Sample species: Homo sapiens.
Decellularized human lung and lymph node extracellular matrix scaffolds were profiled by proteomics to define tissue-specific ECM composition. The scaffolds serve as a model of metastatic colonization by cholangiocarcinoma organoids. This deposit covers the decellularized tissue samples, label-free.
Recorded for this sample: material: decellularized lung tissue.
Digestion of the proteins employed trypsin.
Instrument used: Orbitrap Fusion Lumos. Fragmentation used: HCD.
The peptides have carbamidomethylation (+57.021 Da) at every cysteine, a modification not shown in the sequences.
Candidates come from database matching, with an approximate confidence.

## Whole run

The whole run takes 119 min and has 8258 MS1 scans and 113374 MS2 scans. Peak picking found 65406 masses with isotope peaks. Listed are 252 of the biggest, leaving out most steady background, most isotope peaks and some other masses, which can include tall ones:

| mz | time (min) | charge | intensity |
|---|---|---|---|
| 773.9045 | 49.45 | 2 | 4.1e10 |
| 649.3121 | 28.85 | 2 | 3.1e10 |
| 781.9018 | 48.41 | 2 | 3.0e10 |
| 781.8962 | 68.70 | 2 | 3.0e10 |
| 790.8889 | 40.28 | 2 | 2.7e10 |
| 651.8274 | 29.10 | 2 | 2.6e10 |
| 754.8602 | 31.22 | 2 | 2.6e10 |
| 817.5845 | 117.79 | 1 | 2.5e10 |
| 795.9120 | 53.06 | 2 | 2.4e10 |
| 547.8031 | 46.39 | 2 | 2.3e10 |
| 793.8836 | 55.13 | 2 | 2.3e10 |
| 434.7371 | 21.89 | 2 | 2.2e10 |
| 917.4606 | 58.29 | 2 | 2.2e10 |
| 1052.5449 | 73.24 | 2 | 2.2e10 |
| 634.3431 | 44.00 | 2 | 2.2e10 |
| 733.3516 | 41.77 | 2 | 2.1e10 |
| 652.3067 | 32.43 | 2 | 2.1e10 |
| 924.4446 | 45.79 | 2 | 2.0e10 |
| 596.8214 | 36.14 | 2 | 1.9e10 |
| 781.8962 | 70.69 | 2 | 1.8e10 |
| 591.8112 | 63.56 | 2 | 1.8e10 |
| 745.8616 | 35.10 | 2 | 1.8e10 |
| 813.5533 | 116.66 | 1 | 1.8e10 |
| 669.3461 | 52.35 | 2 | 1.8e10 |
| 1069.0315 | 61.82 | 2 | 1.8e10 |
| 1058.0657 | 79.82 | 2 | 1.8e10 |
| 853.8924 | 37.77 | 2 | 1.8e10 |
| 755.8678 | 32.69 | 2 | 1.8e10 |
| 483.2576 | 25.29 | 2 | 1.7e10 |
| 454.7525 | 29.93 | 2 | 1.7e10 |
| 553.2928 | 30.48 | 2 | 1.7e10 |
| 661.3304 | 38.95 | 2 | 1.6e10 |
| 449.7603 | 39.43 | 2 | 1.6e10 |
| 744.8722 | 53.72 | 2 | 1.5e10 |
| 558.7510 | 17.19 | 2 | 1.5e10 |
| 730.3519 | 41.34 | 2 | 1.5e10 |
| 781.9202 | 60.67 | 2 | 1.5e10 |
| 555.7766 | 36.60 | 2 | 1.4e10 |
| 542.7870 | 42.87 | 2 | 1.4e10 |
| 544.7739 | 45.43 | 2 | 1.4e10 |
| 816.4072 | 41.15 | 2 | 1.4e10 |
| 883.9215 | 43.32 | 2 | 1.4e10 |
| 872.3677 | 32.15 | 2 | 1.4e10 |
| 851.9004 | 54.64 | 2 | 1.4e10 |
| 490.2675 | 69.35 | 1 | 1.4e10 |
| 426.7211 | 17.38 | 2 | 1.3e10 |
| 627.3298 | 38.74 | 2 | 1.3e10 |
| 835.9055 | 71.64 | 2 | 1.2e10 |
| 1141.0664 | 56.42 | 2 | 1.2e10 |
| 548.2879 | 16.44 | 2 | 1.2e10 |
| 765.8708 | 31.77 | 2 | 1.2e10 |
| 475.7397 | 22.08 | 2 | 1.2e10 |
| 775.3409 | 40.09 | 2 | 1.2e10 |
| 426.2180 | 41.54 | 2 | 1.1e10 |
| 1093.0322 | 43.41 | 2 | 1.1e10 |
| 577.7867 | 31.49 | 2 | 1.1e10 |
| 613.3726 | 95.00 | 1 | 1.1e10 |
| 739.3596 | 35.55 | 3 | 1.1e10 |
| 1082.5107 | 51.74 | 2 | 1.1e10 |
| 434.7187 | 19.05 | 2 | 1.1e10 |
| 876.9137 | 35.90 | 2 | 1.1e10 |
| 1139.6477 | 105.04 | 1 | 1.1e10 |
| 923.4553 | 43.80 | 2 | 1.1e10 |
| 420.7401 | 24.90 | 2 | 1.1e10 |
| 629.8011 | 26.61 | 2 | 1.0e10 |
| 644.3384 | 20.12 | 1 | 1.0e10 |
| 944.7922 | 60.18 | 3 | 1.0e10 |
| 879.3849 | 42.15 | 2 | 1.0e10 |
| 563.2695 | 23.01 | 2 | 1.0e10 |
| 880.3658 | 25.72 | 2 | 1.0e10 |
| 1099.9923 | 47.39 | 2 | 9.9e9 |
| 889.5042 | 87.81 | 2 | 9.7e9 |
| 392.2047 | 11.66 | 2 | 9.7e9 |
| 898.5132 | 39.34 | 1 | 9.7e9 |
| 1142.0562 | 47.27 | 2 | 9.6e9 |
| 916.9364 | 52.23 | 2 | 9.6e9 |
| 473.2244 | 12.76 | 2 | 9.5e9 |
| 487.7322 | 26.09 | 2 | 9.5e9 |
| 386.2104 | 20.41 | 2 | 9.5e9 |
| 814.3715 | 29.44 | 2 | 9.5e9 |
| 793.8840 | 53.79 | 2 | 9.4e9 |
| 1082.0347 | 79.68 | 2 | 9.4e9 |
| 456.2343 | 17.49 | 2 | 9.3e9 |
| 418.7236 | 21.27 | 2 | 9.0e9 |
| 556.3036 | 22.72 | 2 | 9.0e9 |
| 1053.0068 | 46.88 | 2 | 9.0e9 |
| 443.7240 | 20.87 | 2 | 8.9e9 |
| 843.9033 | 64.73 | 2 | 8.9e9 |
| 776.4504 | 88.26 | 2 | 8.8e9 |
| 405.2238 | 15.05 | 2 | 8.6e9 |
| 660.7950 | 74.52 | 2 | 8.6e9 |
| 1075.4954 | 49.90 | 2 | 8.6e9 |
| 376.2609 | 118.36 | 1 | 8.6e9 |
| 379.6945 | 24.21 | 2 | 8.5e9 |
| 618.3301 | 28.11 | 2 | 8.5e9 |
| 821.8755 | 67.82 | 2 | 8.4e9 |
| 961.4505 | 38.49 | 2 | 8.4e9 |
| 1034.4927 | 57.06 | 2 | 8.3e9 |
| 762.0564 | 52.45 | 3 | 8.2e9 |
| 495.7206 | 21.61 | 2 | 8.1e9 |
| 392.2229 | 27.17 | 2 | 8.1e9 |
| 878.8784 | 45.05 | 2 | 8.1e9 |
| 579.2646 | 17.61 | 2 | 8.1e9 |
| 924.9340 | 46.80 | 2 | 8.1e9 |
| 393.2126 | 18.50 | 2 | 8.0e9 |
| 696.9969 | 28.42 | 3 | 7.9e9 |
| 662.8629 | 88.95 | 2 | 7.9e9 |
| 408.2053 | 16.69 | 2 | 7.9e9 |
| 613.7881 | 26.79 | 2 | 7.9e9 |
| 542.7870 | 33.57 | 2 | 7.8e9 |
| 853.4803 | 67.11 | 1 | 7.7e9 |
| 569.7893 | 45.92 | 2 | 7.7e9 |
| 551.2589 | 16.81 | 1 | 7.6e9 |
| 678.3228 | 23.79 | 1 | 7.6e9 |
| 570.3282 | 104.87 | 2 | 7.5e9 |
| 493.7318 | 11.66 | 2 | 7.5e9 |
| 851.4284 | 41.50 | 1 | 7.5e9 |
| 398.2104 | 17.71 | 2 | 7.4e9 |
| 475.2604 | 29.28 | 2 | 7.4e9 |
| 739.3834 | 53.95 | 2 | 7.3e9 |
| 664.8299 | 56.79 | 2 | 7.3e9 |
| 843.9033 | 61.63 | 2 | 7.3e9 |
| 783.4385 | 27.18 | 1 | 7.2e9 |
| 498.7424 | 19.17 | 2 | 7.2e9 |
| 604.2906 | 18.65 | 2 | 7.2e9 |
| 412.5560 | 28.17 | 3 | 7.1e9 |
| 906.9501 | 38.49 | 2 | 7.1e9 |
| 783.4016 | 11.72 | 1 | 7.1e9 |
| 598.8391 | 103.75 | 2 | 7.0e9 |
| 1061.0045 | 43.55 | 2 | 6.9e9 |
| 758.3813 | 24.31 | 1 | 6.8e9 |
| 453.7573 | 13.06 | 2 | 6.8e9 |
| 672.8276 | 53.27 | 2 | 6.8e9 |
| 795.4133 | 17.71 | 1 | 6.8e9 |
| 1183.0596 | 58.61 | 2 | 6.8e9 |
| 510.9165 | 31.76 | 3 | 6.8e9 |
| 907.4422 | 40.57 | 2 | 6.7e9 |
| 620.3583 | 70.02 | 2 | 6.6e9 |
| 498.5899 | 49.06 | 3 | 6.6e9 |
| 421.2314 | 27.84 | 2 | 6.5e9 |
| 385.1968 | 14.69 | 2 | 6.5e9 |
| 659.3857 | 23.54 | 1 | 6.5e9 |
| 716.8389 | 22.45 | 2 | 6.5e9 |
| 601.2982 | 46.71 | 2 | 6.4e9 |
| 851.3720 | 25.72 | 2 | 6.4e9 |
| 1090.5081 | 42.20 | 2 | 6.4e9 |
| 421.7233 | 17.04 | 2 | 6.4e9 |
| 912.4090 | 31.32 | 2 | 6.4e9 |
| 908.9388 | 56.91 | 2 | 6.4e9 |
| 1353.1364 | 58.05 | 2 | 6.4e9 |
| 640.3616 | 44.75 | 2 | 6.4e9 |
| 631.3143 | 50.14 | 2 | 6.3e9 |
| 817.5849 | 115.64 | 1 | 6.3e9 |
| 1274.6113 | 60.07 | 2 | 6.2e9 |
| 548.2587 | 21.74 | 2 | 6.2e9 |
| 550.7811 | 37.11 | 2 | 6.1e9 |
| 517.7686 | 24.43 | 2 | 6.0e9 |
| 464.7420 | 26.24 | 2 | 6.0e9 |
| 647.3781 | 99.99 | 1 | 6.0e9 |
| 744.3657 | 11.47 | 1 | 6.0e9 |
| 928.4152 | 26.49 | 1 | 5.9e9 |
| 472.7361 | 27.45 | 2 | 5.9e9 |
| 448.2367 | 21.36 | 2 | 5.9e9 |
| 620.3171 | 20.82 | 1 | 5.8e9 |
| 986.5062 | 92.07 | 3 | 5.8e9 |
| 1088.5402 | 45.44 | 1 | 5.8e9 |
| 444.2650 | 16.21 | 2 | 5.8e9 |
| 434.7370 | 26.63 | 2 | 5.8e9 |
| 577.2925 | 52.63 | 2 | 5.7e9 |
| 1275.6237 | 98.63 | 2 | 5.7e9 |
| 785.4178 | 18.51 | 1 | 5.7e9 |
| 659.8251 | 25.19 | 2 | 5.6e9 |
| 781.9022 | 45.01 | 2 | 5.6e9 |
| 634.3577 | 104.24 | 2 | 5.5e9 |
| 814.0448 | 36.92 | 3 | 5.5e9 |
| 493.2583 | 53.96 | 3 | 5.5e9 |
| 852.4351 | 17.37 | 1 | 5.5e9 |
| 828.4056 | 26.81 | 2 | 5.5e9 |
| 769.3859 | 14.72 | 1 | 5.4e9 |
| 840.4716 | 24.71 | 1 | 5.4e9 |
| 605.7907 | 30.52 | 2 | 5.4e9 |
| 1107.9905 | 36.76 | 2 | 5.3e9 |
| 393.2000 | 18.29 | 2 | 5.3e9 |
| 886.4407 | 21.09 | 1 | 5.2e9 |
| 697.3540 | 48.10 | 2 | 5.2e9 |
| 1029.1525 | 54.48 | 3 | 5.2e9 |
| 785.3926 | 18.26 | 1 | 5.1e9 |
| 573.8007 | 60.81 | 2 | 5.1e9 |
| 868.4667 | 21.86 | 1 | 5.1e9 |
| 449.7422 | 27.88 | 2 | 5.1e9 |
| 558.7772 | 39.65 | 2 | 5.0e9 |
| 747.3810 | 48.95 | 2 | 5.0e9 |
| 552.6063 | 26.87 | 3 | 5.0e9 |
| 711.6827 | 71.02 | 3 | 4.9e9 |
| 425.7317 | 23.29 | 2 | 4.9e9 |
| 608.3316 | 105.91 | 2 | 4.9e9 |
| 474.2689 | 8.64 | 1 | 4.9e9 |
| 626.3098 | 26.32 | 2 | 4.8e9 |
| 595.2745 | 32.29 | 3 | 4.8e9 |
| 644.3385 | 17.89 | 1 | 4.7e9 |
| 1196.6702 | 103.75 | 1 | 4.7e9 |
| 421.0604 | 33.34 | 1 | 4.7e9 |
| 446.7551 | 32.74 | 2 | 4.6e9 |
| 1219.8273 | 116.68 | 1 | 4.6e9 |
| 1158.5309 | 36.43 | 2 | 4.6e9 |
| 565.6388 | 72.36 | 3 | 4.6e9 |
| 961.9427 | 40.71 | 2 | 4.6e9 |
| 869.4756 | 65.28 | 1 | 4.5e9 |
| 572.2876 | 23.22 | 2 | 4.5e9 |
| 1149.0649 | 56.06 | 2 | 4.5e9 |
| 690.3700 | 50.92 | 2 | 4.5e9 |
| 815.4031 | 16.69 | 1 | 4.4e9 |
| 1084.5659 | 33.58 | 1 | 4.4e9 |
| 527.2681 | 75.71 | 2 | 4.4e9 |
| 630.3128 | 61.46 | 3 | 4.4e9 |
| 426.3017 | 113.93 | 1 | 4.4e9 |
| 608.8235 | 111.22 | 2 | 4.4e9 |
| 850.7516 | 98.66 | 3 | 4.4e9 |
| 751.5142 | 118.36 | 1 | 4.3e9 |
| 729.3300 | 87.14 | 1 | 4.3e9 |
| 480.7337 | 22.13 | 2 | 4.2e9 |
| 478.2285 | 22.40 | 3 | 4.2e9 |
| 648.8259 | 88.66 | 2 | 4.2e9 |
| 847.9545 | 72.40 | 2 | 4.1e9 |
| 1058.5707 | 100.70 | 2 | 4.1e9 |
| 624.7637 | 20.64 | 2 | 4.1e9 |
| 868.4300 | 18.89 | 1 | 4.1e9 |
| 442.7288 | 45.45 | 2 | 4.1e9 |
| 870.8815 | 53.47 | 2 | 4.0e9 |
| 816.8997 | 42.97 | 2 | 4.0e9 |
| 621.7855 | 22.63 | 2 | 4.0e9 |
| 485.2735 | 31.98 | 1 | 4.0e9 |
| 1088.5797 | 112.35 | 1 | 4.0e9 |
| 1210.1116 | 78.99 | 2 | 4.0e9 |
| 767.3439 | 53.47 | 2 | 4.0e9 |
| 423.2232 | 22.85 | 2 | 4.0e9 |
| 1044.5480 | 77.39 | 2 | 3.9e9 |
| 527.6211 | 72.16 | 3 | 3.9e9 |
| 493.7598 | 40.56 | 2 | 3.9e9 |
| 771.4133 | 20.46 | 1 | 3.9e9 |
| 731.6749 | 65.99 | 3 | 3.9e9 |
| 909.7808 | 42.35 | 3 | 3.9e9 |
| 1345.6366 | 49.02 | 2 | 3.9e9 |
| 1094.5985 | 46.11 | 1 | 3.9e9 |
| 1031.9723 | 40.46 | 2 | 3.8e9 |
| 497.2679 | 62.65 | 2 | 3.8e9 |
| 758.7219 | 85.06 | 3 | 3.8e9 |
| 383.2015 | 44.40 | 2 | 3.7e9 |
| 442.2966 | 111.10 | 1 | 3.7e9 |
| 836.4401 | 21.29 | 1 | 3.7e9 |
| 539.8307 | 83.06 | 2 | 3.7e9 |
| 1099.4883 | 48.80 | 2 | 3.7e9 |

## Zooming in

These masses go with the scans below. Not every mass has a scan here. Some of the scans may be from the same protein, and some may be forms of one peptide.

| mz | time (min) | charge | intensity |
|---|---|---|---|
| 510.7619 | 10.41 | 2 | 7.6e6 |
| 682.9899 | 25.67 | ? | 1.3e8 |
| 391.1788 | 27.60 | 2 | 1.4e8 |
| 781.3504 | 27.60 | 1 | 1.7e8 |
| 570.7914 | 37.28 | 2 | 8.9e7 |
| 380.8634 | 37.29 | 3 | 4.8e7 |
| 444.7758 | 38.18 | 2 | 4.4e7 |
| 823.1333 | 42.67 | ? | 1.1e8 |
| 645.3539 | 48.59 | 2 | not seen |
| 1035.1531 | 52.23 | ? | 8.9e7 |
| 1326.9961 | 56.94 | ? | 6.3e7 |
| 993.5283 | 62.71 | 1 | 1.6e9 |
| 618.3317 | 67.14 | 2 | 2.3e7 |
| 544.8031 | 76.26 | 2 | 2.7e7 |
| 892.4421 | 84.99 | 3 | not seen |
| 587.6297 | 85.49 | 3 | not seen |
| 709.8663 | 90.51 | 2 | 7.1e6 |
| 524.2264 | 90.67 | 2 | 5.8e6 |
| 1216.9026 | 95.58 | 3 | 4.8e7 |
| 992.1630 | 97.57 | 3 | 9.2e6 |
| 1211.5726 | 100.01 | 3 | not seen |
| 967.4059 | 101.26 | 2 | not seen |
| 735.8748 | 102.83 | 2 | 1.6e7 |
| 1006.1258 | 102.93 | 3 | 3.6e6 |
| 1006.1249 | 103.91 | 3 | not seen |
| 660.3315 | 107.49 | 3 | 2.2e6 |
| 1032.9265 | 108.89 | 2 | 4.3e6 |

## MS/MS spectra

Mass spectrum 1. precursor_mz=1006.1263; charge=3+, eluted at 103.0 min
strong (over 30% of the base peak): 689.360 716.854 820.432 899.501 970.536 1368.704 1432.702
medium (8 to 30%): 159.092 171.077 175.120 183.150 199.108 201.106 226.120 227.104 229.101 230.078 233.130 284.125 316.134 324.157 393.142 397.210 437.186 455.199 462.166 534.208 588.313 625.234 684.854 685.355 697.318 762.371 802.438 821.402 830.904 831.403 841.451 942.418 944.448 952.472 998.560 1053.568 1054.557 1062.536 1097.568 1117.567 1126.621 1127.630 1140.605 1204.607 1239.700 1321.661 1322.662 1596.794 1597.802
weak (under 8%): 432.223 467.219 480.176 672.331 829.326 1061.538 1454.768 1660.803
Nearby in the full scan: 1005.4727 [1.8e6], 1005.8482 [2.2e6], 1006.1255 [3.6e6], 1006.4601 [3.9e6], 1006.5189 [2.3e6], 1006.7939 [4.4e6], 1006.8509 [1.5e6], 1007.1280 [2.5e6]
Plausible peptides:
  NDYSYWLSTPEPMPMSM(+15.99)APITGENIR, 0.98
From: Collagen alpha-1(IV) chain (COL4A1, P02462)
Marked peaks:
175.12 → y1
588.31 → y5
689.36 → y6
802.44 → y7
899.50 → y8
970.54 → y9
1117.57 → y10
1204.61 → y11
1432.70 → y13
716.85 → y13^2
1660.80 → y15
830.90 → y15^2
230.08 → b2
393.14 → b3
480.18 → b4
829.33 → b6
672.33 → y6-NH3
1053.57 → y10-CH4SO
1140.61 → y11-CH4SO
1368.70 → y13-CH4SO
684.85 → y13-CH4SO^2
1596.79 → y15-CH4SO
462.17 → b4-H2O
625.23 → b5-H2O
199.11 → int TP
201.11 → int PM-CO
227.10 → int PE
229.10 → int PM
316.13 → int PMS
324.16 → int PEP
437.19 → int SYW
455.20 → int PEPM
534.21 → int PMSM(+15.99)A
159.09 → Imm-W
685.36 → y13-CH4SO^2+i
831.40 → y15^2+i
1597.80 → y15-CH4SO+i

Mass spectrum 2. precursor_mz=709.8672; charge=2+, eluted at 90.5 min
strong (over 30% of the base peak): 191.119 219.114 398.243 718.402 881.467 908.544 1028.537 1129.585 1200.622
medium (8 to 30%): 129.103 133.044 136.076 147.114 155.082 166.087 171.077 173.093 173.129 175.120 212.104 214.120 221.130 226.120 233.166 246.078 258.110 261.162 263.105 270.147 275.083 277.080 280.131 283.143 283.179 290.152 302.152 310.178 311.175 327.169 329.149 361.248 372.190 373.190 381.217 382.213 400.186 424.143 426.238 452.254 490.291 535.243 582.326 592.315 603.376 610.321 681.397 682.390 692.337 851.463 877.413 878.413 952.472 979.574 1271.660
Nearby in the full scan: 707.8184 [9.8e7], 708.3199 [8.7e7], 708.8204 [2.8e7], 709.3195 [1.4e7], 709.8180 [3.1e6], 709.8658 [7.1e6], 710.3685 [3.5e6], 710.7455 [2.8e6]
Plausible peptides:
  FAATFYDIETLK, 0.99
From: Vascular endothelial growth factor D (VEGFD, O43915)
Marked peaks:
147.11 → y1
361.25 → y3
490.29 → y4
603.38 → y5
718.40 → y6
881.47 → y7
1028.54 → y8
1129.59 → y9
1200.62 → y10
1271.66 → y11
219.11 → b2
290.15 → b3
129.10 → y1-H2O
373.19 → b4-H2O
191.12 → a2
155.08 → int AT-H2O
173.09 → int AT
136.08 → Imm-Y

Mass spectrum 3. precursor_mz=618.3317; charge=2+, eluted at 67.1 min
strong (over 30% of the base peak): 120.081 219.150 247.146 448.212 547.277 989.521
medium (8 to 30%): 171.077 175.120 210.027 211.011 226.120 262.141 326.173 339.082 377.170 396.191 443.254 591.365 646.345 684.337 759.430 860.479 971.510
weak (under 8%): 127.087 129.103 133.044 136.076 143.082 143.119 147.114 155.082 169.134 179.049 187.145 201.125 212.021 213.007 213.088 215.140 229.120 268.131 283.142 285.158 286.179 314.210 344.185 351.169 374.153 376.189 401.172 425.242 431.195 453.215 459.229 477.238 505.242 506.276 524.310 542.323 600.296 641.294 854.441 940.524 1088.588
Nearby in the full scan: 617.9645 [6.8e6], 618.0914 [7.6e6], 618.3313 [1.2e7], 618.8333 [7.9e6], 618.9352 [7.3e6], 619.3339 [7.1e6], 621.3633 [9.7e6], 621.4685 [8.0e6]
Plausible peptides:
  FVETLVVADDK, 0.99
From: A disintegrin and metalloproteinase with thrombospondin motifs 4 (ADAMTS4, O75173)
Marked peaks:
147.11 → y1
262.14 → y2
377.17 → y3
547.28 → y5
646.35 → y6
759.43 → y7
860.48 → y8
989.52 → y9
1088.59 → y10
247.15 → b2
376.19 → b3
477.24 → b4
129.10 → y1-H2O
971.51 → y9-H2O
459.23 → b4-H2O
219.15 → a2
187.15 → int TL-CO
201.13 → int VE-CO
215.14 → int TL
229.12 → int VE
314.21 → int TLV
326.17 → int ETL-H2O
344.19 → int ETL
401.17 → int VADD
443.25 → int VETL
120.08 → Imm-F

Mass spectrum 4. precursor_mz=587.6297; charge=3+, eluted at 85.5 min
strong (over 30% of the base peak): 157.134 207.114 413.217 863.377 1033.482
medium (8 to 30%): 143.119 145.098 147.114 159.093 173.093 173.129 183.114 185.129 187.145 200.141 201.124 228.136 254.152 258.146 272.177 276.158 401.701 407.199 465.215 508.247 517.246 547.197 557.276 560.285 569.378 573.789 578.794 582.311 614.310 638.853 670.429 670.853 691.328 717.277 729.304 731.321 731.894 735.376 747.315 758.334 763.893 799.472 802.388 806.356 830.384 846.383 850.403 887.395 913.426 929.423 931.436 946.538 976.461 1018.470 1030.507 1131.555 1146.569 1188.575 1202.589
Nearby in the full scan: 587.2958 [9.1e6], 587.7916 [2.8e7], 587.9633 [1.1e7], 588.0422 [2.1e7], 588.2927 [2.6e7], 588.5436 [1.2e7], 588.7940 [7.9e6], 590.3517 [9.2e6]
Plausible peptides:
  SFWLATIERSEM(+15.99)FK, 0.80
From: Collagen alpha-1(IV) chain (COL4A1, P02462), if the peptide is right
Marked peaks:
147.11 → y1
407.20 → y6^2
578.79 → y9^2
614.31 → y10^2
670.85 → y11^2
763.89 → y12^2
582.31 → y10-CH4SO^2
638.85 → y11-CH4SO^2
731.89 → y12-CH4SO^2
207.11 → a2
159.09 → Imm-W

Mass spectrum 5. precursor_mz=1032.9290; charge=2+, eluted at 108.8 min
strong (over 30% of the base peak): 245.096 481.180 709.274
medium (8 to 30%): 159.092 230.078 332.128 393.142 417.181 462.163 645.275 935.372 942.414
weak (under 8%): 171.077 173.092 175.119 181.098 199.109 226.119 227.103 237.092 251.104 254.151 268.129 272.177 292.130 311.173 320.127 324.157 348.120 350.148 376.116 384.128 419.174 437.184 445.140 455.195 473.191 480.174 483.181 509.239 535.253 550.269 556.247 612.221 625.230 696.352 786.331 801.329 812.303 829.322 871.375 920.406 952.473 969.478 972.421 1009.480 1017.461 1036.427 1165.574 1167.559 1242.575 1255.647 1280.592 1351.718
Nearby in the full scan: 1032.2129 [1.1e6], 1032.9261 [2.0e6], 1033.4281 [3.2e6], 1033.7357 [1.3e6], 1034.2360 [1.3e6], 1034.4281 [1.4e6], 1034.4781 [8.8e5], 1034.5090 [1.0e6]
Against scan 1, the neutral mass is about 951.51 Da lighter. The peaks in common include that scan's b2, b3, b4 and b6. Moved by the same mass: that scan's y13 to 481.18 (y4 here), y15 to 709.27 (y6 here).
Plausible peptides:
  NDYSYWLSTPEPMPM(+15.99)SM, 0.90
  NDYSYWLSTPEPMP(+15.99)MSM, 0.05
Localization is not certain.
From: Collagen alpha-1(IV) chain (COL4A1, P02462) (or a close relative)
Marked peaks (best match):
237.09 → y2
384.13 → y3
481.18 → y4
612.22 → y5
709.27 → y6
935.37 → y8
1036.43 → y9
230.08 → b2
393.14 → b3
480.17 → b4
829.32 → b6
942.41 → b7
320.13 → y3-CH4SO
417.18 → y4-CH4SO
645.28 → y6-CH4SO
871.38 → y8-CH4SO
972.42 → y9-CH4SO
376.12 → b3-NH3
462.16 → b4-H2O
625.23 → b5-H2O
801.33 → a6
181.10 → int TP-H2O
199.11 → int TP
227.10 → int PE
245.10 → int PM(+15.99)
251.10 → int YS
324.16 → int PEP
332.13 → int PM(+15.99)S
350.15 → int YW
419.17 → int SYW-H2O
437.18 → int SYW
455.20 → int PEPM
473.19 → int PMPM(+15.99)
550.27 → int SYWL
159.09 → Imm-W

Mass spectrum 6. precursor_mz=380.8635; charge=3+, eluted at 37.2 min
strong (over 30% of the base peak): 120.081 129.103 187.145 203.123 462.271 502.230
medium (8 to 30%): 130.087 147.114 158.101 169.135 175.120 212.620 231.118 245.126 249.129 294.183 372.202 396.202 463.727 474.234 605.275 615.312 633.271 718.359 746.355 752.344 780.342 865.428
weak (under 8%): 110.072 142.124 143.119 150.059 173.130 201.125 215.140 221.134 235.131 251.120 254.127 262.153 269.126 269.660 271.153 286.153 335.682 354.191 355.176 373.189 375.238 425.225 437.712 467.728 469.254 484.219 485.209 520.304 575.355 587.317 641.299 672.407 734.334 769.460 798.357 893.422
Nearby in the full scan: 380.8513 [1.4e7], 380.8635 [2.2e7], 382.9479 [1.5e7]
Plausible peptides:
  TIERSEMFK, 0.99
From: Collagen alpha-1(IV) chain (COL4A1, P02462)
Marked peaks:
147.11 → y1
294.18 → y2
425.23 → y3
641.30 → y5
463.73 → y7^2
215.14 → b2
587.32 → b5
129.10 → y1-H2O
130.09 → y1-NH3
269.13 → y4-NH3^2
187.15 → a2
502.23 → int ERSE
120.08 → Imm-F

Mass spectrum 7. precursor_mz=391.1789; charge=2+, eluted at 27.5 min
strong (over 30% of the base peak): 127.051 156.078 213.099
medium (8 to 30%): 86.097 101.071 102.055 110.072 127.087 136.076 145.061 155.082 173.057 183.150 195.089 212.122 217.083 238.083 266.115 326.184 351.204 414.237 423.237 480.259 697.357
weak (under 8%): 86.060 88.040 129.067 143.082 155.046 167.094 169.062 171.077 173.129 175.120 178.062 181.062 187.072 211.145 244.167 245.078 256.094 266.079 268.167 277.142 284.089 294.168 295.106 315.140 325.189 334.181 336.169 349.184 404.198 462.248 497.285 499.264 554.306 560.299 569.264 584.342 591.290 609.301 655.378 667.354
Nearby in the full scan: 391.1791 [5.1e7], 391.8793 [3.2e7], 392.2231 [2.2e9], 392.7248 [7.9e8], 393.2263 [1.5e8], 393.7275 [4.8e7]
Plausible peptides:
  EGDGTFR, 0.85
From: Isoform 4 of Endophilin-A3 (SH3GL3, Q99963-4)
Marked peaks:
175.12 → y1
423.24 → y3
480.26 → y4
187.07 → b2
462.25 → y4-H2O
169.06 → b2-H2O
284.09 → b3-H2O
102.06 → a1
88.04 → Imm-D

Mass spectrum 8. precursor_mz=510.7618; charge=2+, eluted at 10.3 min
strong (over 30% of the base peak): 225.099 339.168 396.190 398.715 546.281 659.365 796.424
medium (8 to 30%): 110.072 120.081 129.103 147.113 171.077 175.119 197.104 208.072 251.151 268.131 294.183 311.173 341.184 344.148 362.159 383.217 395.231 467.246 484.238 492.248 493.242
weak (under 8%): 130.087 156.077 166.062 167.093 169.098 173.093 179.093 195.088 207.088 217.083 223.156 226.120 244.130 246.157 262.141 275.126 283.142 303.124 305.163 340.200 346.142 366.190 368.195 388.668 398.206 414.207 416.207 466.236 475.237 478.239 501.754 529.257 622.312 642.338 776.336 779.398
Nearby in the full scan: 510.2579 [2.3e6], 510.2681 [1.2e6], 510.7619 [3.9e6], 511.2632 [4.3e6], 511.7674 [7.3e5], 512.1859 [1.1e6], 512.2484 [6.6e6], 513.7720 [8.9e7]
Plausible peptides:
  SHHLYHAR, 0.99
From: Inhibin beta E chain (INHBE, P58166)
Marked peaks:
175.12 → y1
246.16 → y2
383.22 → y3
546.28 → y4
659.37 → y5
796.42 → y6
398.72 → y6^2
467.25 → y7^2
225.10 → b2
362.16 → b3
366.19 → y3-NH3
529.26 → y4-NH3
642.34 → y5-NH3
779.40 → y6-NH3
207.09 → b2-H2O
344.15 → b3-H2O
197.10 → a2
501.75 → p-H2O^2
223.16 → int HL-CO
251.15 → int HL
275.13 → int HH
110.07 → Imm-H

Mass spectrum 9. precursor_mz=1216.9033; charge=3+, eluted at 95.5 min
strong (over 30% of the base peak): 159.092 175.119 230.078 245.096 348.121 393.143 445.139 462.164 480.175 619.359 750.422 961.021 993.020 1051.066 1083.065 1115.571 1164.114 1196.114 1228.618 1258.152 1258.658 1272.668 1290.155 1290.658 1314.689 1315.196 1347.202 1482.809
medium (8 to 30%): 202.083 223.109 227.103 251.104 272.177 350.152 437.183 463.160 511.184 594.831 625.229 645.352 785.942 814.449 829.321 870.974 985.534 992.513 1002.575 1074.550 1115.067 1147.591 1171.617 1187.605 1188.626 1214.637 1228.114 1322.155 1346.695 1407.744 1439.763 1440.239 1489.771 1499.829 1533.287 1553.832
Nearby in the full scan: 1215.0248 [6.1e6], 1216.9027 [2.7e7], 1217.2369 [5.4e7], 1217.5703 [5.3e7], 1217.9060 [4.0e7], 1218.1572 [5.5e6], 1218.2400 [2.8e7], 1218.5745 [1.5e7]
Plausible peptides: unknown

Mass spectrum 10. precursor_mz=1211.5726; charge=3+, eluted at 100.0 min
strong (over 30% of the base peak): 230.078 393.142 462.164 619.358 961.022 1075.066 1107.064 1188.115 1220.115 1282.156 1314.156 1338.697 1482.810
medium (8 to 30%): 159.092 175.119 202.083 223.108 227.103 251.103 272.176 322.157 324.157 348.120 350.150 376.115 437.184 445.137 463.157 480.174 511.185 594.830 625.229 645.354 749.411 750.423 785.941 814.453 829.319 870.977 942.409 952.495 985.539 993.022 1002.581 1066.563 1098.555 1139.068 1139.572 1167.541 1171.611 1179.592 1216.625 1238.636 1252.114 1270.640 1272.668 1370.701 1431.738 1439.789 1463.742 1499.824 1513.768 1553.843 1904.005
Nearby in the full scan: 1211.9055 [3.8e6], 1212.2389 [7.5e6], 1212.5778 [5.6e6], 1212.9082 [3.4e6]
Relative to scan 1, this peptide measures about 616.34 Da heavier. The peaks in common include scan 1's b2, b3, b4, b6 and y1. Shifted by that mass, divided by the ion's charge: that scan's y15^2 to 1139.07 (y20^2 here).
Plausible peptides:
  NDYSYWLSTPEPM(+15.99)PM(+15.99)SMAPITGENIRPFISR, 0.55
  NDYSYWLSTPEPM(+15.99)PMSM(+15.99)APITGENIRPFISR, 0.20
  NDYSYWLSTPEPMPM(+15.99)SM(+15.99)APITGENIRPFISR, 0.15
Localization is not certain.
From: Collagen alpha-1(IV) chain (COL4A1, P02462)
Marked peaks (best match):
175.12 → y1
619.36 → y5
1002.58 → y8
594.83 → y10^2
645.35 → y11^2
750.42 → y13^2
785.94 → y14^2
1139.07 → y20^2
1252.11 → y22^2
230.08 → b2
393.14 → b3
480.17 → b4
829.32 → b6
942.41 → b7
1272.67 → y11-NH3
1482.81 → y13-NH3
1553.84 → y14-NH3
1107.06 → y20-CH4SO^2
1220.12 → y22-CH4SO^2
376.12 → b3-NH3
462.16 → b4-H2O
625.23 → b5-H2O
202.08 → a2
324.16 → int PEP
437.18 → int SYW
159.09 → Imm-W
1139.57 → y20^2+i

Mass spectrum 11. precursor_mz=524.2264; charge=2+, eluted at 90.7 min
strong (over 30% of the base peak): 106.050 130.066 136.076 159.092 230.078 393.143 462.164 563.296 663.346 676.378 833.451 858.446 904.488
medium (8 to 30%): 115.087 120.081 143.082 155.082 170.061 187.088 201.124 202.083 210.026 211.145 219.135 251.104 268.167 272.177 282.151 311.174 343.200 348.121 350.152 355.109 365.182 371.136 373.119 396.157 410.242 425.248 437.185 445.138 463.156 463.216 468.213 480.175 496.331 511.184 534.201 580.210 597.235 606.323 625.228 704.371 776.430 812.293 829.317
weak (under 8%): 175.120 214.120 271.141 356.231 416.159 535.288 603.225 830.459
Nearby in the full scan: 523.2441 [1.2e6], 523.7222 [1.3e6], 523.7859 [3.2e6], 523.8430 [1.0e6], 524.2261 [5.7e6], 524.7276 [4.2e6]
Relative to scan 5, the neutral mass is about 1017.41 Da lighter. Shared peaks include that scan's b2, b3, b4 and b6.
Plausible peptides:
  NDYSYWLS, 0.98
From: Collagen alpha-1(IV) chain (COL4A1, P02462) (or a close relative)
Marked peaks:
106.05 → y1
219.14 → y2
230.08 → b2
393.14 → b3
480.18 → b4
829.32 → b6
201.12 → y2-H2O
462.16 → b4-H2O
625.23 → b5-H2O
812.29 → b6-NH3
202.08 → a2
437.19 → int SYW
136.08 → Imm-Y
159.09 → Imm-W

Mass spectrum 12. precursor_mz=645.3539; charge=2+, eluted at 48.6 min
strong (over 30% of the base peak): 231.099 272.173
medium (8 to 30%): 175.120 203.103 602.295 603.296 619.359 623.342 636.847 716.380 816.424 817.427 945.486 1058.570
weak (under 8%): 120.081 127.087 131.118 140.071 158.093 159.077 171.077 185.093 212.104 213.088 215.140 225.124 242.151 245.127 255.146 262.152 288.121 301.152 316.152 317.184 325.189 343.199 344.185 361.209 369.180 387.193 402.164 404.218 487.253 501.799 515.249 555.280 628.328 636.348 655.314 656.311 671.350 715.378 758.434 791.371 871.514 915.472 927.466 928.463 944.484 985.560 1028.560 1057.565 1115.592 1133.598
Plausible peptides:
  TGENIRPFISR, 0.99
From: Collagen alpha-1(IV) chain (COL4A1, P02462)
Marked peaks:
175.12 → y1
262.15 → y2
619.36 → y5
501.80 → y8^2
159.08 → b2
288.12 → b3
402.16 → b4
515.25 → b5
671.35 → b6
915.47 → b8
1028.56 → b9
1115.59 → b10
158.09 → y1-NH3
245.13 → y2-NH3
758.43 → y6-NH3
871.51 → y7-NH3
985.56 → y8-NH3
487.25 → a5
636.35 → p-H2O^2
636.85 → p-NH3^2
120.08 → Imm-F

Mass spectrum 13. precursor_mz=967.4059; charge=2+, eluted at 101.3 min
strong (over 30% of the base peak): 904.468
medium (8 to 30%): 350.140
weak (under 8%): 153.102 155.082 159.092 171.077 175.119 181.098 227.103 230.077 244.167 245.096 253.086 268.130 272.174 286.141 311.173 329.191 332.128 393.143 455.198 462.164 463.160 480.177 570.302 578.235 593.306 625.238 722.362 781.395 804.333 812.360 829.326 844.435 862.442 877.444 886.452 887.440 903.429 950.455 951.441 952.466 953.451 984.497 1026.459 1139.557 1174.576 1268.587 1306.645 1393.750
Against scan 5, the neutral mass is about 131.05 Da lighter. The peaks in common include scan 5's b2, b3, b4 and b6. Shifted by that mass: that scan's y3 to 253.09 (y2 here), y4 to 350.14 (y3 here), y6 to 578.24 (y5 here), y8 to 804.33 (y7 here).
Plausible peptides:
  NDYSYWLSTPEPMPM(+15.99)S, 0.90
  NDYSYWLSTPEPMP(+15.99)MS, 0.05
Localization is not certain.
From: Collagen alpha-1(IV) chain (COL4A1, P02462) (or a close relative)
Marked peaks (best match):
253.09 → y2
350.14 → y3
578.24 → y5
804.33 → y7
230.08 → b2
393.14 → b3
480.18 → b4
829.33 → b6
286.14 → y3-CH4SO
332.13 → y3-H2O
462.16 → b4-H2O
455.20 → int PEPM
159.09 → Imm-W

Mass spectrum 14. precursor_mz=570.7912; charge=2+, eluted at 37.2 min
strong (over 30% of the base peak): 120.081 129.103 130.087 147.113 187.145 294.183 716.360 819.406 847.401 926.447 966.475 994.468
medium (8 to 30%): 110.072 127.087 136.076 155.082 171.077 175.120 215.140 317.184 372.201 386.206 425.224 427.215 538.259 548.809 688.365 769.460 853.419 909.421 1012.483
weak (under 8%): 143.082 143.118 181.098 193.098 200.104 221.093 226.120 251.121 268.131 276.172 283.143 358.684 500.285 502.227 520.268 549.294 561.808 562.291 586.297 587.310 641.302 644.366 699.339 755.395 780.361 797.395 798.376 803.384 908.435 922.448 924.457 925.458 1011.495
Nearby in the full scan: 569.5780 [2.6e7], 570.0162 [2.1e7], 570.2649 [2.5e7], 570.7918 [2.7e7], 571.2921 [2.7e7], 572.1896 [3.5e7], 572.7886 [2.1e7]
Same neutral mass as scan 6, in a different charge state and at about the same time. Shared peaks include scan 6's b2, y1, y2, y3 and y5.
Plausible peptides:
  TIERSEMFK, 0.99
From: Collagen alpha-1(IV) chain (COL4A1, P02462)
Marked peaks:
147.11 → y1
294.18 → y2
425.22 → y3
641.30 → y5
797.40 → y6
926.45 → y7
520.27 → y8^2
215.14 → b2
500.29 → b4
716.36 → b6
358.68 → b6^2
847.40 → b7
994.47 → b8
129.10 → y1-H2O
130.09 → y1-NH3
276.17 → y2-H2O
908.44 → y7-H2O
909.42 → y7-NH3
699.34 → b6-NH3
187.15 → a2
688.37 → a6
819.41 → a7
966.48 → a8
502.23 → int ERSE
120.08 → Imm-F

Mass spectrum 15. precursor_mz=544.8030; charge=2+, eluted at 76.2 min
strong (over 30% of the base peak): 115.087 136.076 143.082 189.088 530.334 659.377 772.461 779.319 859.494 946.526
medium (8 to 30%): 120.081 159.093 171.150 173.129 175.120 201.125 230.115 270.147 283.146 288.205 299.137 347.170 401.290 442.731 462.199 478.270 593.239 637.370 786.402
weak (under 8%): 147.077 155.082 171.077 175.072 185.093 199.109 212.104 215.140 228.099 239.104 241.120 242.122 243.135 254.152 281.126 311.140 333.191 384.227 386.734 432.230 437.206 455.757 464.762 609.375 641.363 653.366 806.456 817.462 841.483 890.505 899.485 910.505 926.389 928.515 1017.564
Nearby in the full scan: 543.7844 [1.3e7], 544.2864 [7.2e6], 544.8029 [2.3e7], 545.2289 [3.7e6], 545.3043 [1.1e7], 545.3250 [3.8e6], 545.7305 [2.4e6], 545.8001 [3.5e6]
Plausible peptides:
  AASSLEELLR, 0.99
From: Vascular endothelial growth factor D (VEGFD, O43915)
Marked peaks:
175.12 → y1
288.21 → y2
401.29 → y3
530.33 → y4
659.38 → y5
772.46 → y6
386.73 → y6^2
859.49 → y7
946.53 → y8
1017.56 → y9
143.08 → b2
230.12 → b3
641.36 → y5-H2O
841.48 → y7-H2O
928.52 → y8-H2O
464.76 → y8-H2O^2
212.10 → b3-H2O
299.14 → b4-H2O
115.09 → a2
147.08 → int SS-CO
173.13 → int SL-CO
175.07 → int SS
201.13 → int SL
215.14 → int LE-CO
243.14 → int LE

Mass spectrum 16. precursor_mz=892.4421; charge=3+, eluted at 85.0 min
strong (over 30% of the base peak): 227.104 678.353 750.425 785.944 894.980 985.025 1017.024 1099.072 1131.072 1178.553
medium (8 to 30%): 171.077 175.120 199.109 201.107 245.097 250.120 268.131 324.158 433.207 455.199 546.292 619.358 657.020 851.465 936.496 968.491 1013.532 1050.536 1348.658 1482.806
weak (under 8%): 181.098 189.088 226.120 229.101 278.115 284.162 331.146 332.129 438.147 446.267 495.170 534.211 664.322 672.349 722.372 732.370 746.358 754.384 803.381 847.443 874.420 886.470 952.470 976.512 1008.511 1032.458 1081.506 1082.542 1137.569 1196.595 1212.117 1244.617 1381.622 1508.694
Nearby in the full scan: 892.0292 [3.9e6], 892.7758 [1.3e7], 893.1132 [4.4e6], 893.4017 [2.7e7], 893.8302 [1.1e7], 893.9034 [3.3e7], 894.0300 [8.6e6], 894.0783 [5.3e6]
Plausible peptides:
  STPEPMPM(+15.99)SMAPITGENIRPFISR, 0.80
  STPEPMP(+15.99)MSMAPITGENIRPFISR, 0.05
Localization is not certain.
From: Collagen alpha-1(IV) chain (COL4A1, P02462)
Marked peaks (best match):
175.12 → y1
619.36 → y5
750.43 → y13^2
785.94 → y14^2
851.47 → y15^2
894.98 → y16^2
968.49 → y17^2
1017.02 → y18^2
1082.54 → y19^2
1131.07 → y20^2
189.09 → b2
1482.81 → y13-NH3
886.47 → y16-NH3^2
936.50 → y17-CH4SO^2
985.03 → y18-CH4SO^2
1008.51 → y18-NH3^2
1099.07 → y20-CH4SO^2
171.08 → b2-H2O
268.13 → b3-H2O
324.16 → int PEP
332.13 → int PM(+15.99)S
455.20 → int PEPM
534.21 → int PM(+15.99)SMA

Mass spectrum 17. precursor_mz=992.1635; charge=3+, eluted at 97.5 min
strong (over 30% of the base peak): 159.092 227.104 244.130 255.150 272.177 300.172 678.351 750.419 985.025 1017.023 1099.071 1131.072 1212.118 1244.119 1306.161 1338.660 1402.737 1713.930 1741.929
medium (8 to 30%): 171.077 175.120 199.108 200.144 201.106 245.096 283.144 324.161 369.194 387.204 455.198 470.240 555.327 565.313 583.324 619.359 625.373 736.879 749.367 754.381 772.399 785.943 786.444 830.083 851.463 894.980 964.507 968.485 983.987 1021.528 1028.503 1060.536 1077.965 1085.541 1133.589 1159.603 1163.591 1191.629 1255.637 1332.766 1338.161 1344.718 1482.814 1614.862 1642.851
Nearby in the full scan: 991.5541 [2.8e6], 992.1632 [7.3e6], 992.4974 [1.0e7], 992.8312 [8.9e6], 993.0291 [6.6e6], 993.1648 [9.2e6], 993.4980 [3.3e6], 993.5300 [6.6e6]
Plausible peptides:
  WLSTPEPMPM(+15.99)SMAPITGENIRPFISR, 0.60
  WLSTPEPMP(+15.99)MSMAPITGENIRPFISR, 0.30
Localization is not certain.
From: Collagen alpha-1(IV) chain (COL4A1, P02462)
Marked peaks (best match):
175.12 → y1
619.36 → y5
750.42 → y13^2
785.94 → y14^2
851.46 → y15^2
894.98 → y16^2
1017.02 → y18^2
1131.07 → y20^2
1244.12 → y22^2
1338.16 → y24^2
300.17 → b2
387.20 → b3
1482.81 → y13-NH3
985.03 → y18-CH4SO^2
1099.07 → y20-CH4SO^2
1212.12 → y22-CH4SO^2
1306.16 → y24-CH4SO^2
369.19 → b3-H2O
470.24 → b4-H2O
272.18 → a2
455.20 → int PEPM
159.09 → Imm-W
786.44 → y14^2+i
1338.66 → y24^2+i

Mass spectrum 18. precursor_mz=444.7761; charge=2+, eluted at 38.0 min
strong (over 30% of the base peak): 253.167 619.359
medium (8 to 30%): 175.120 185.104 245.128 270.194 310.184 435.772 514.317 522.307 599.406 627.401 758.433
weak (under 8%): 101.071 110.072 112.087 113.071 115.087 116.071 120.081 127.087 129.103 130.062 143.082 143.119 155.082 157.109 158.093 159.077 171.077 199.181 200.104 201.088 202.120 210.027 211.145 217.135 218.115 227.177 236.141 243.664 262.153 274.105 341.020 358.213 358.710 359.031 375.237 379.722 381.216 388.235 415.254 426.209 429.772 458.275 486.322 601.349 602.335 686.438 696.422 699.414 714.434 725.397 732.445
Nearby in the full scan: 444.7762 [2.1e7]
Relative to scan 12, the neutral mass is about 401.16 Da lighter. The peaks in common include that scan's y1, y2 and y5. Shifted by that mass: that scan's b6 to 270.19 (b2 here), b8 to 514.32 (b4 here), b9 to 627.40 (b5 here), b10 to 714.43 (b6 here).
Plausible peptides:
  IRPFISR, 0.99
From: Collagen alpha-1(IV) chain (COL4A1, P02462)
Marked peaks:
175.12 → y1
262.15 → y2
375.24 → y3
522.31 → y4
619.36 → y5
310.18 → y5^2
388.24 → y6^2
270.19 → b2
514.32 → b4
627.40 → b5
714.43 → b6
157.11 → y1-H2O
158.09 → y1-NH3
245.13 → y2-NH3
358.21 → y3-NH3
601.35 → y5-H2O
602.34 → y5-NH3
758.43 → y6-NH3
379.72 → y6-NH3^2
253.17 → b2-NH3
696.42 → b6-H2O
486.32 → a4
599.41 → a5
686.44 → a6
435.77 → p-H2O^2
112.09 → Imm-R-NH3
120.08 → Imm-F

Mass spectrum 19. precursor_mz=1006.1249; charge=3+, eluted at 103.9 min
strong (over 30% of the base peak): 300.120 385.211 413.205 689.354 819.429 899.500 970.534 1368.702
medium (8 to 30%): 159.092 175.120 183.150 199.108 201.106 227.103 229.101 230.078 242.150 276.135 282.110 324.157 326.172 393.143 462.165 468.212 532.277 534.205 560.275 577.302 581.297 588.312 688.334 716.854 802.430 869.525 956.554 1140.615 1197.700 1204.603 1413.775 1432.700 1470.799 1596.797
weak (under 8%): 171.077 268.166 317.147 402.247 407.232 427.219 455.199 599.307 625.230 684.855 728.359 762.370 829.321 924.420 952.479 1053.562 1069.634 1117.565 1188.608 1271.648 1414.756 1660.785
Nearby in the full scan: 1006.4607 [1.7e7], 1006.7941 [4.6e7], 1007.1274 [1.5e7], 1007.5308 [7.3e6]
Same precursor as scan 1. Recurring here: scan 1's y6, y8, y9, y10, y11, y13, y13^2 and y15.
Plausible peptides:
  NDYSYWLSTPEPMPMSM(+15.99)APITGENIR, 0.95
From: Collagen alpha-1(IV) chain (COL4A1, P02462)
Marked peaks:
175.12 → y1
402.25 → y3
588.31 → y5
689.35 → y6
899.50 → y8
970.53 → y9
1117.57 → y10
1204.60 → y11
1432.70 → y13
716.85 → y13^2
1660.79 → y15
230.08 → b2
393.14 → b3
829.32 → b6
1271.65 → y12-CH4SO
1368.70 → y13-CH4SO
684.86 → y13-CH4SO^2
1596.80 → y15-CH4SO
462.17 → b4-H2O
625.23 → b5-H2O
324.16 → int PEP
455.20 → int PEPM
534.21 → int PMSM(+15.99)A
159.09 → Imm-W

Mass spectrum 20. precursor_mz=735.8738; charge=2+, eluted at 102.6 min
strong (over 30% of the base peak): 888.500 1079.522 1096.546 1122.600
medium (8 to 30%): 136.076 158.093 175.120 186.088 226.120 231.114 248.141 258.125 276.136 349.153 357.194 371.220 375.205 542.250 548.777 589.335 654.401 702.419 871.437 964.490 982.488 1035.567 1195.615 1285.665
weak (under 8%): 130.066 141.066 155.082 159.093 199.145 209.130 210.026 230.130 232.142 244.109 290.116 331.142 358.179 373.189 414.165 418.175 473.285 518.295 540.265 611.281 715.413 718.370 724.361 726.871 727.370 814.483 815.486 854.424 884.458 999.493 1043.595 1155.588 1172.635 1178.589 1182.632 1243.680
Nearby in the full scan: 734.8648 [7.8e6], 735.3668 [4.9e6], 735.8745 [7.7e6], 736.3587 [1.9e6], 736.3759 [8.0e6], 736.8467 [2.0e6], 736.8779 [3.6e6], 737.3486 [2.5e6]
Plausible peptides:
  NAYSFWLATIER, 0.99
From: Collagen alpha-1(IV) chain (COL4A1, P02462)
Marked peaks:
175.12 → y1
518.30 → y4
589.34 → y5
702.42 → y6
888.50 → y7
1035.57 → y8
1122.60 → y9
1285.67 → y10
186.09 → b2
349.15 → b3
331.14 → b3-H2O
418.18 → b4-H2O
158.09 → a2
726.87 → p-H2O^2
727.37 → p-NH3^2
136.08 → Imm-Y
159.09 → Imm-W

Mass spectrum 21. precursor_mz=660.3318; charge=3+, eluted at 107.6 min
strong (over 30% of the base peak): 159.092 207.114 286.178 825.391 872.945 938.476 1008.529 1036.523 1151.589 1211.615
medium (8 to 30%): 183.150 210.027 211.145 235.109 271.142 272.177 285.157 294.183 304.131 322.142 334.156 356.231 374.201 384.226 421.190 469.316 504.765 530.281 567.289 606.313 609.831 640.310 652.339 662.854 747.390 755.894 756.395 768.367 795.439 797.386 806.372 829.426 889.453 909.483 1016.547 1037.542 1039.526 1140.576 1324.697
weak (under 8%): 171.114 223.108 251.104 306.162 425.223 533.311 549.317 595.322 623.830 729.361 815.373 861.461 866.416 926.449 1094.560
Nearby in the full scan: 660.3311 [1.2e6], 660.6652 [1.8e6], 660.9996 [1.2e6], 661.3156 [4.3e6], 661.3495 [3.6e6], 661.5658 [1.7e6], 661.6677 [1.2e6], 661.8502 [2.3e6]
Compared with scan 14, this peptide measures about 838.41 Da heavier. Shared peaks include that scan's y2, y3 and y7.
Plausible peptides:
  AYSFWLATIERSEMFK, 0.99
From: Collagen alpha-1(IV) chain (COL4A1, P02462)
Marked peaks:
294.18 → y2
425.22 → y3
926.45 → y7
1039.53 → y8
1140.58 → y9
1211.62 → y10
606.31 → y10^2
1324.70 → y11
662.85 → y11^2
755.89 → y12^2
829.43 → y13^2
872.95 → y14^2
235.11 → b2
322.14 → b3
768.37 → b6
747.39 → y12-NH3^2
304.13 → b3-H2O
207.11 → a2
286.18 → int LAT
421.19 → int SFW
159.09 → Imm-W
756.40 → y12^2+i

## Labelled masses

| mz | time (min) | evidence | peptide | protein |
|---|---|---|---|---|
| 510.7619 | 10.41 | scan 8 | SHHLYHAR | INHBE |
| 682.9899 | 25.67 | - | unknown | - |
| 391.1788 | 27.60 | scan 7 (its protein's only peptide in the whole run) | EGDGTFR | SH3GL3 (rests on one peptide) |
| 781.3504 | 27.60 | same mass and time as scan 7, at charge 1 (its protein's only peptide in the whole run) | EGDGTFR | SH3GL3 (rests on one peptide) |
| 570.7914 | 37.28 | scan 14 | TIERSEMFK | COL4A1 |
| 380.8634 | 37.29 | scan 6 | TIERSEMFK | COL4A1 |
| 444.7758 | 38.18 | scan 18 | IRPFISR | COL4A1 |
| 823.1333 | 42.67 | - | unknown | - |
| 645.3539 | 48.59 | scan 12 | TGENIRPFISR | COL4A1 |
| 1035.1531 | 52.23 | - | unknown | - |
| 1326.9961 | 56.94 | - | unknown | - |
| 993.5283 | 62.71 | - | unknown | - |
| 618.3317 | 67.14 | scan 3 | FVETLVVADDK | ADAMTS4 |
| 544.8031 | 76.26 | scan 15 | AASSLEELLR | VEGFD |
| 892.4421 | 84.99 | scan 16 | STPEPMPM(+15.99)SMAPITGENIRPFISR (site uncertain) | COL4A1 |
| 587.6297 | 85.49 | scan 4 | SFWLATIERSEM(+15.99)FK (uncertain) | COL4A1, if the peptide is right |
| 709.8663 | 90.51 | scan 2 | FAATFYDIETLK | VEGFD |
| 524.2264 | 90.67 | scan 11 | NDYSYWLS | COL4A1 (or a close relative) |
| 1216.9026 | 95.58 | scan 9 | unknown | - |
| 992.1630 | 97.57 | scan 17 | WLSTPEPMPM(+15.99)SMAPITGENIRPFISR (site uncertain) | COL4A1 |
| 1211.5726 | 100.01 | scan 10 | NDYSYWLSTPEPM(+15.99)PM(+15.99)SMAPITGENIRPFISR (site uncertain) | COL4A1 |
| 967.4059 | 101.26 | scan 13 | NDYSYWLSTPEPMPM(+15.99)S (site uncertain) | COL4A1 (or a close relative) |
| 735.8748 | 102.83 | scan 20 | NAYSFWLATIER | COL4A1 |
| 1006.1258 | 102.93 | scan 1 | NDYSYWLSTPEPMPMSM(+15.99)APITGENIR | COL4A1 |
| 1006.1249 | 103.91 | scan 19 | NDYSYWLSTPEPMPMSM(+15.99)APITGENIR | COL4A1 |
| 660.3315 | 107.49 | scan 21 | AYSFWLATIERSEMFK | COL4A1 |
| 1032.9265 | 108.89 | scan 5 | NDYSYWLSTPEPMPM(+15.99)SM (site uncertain) | COL4A1 (or a close relative) |

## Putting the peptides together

- Scans 1, 5, 6, 10, 11, 12, 13, 14, 16, 17, 18, 19, 20 and 21: 12 peptides of Collagen alpha-1(IV) chain (COL4A1, P02462). These scans cover residues 1517-1547 and 1627-1643 of its 1669 residues. 3 of the peptides could also come from a close relative. Scan 4 may belong here too.
- Scans 2 and 15: 2 peptides of Vascular endothelial growth factor D (VEGFD, O43915). These scans cover residues 46-55 and 89-100 of its 354 residues.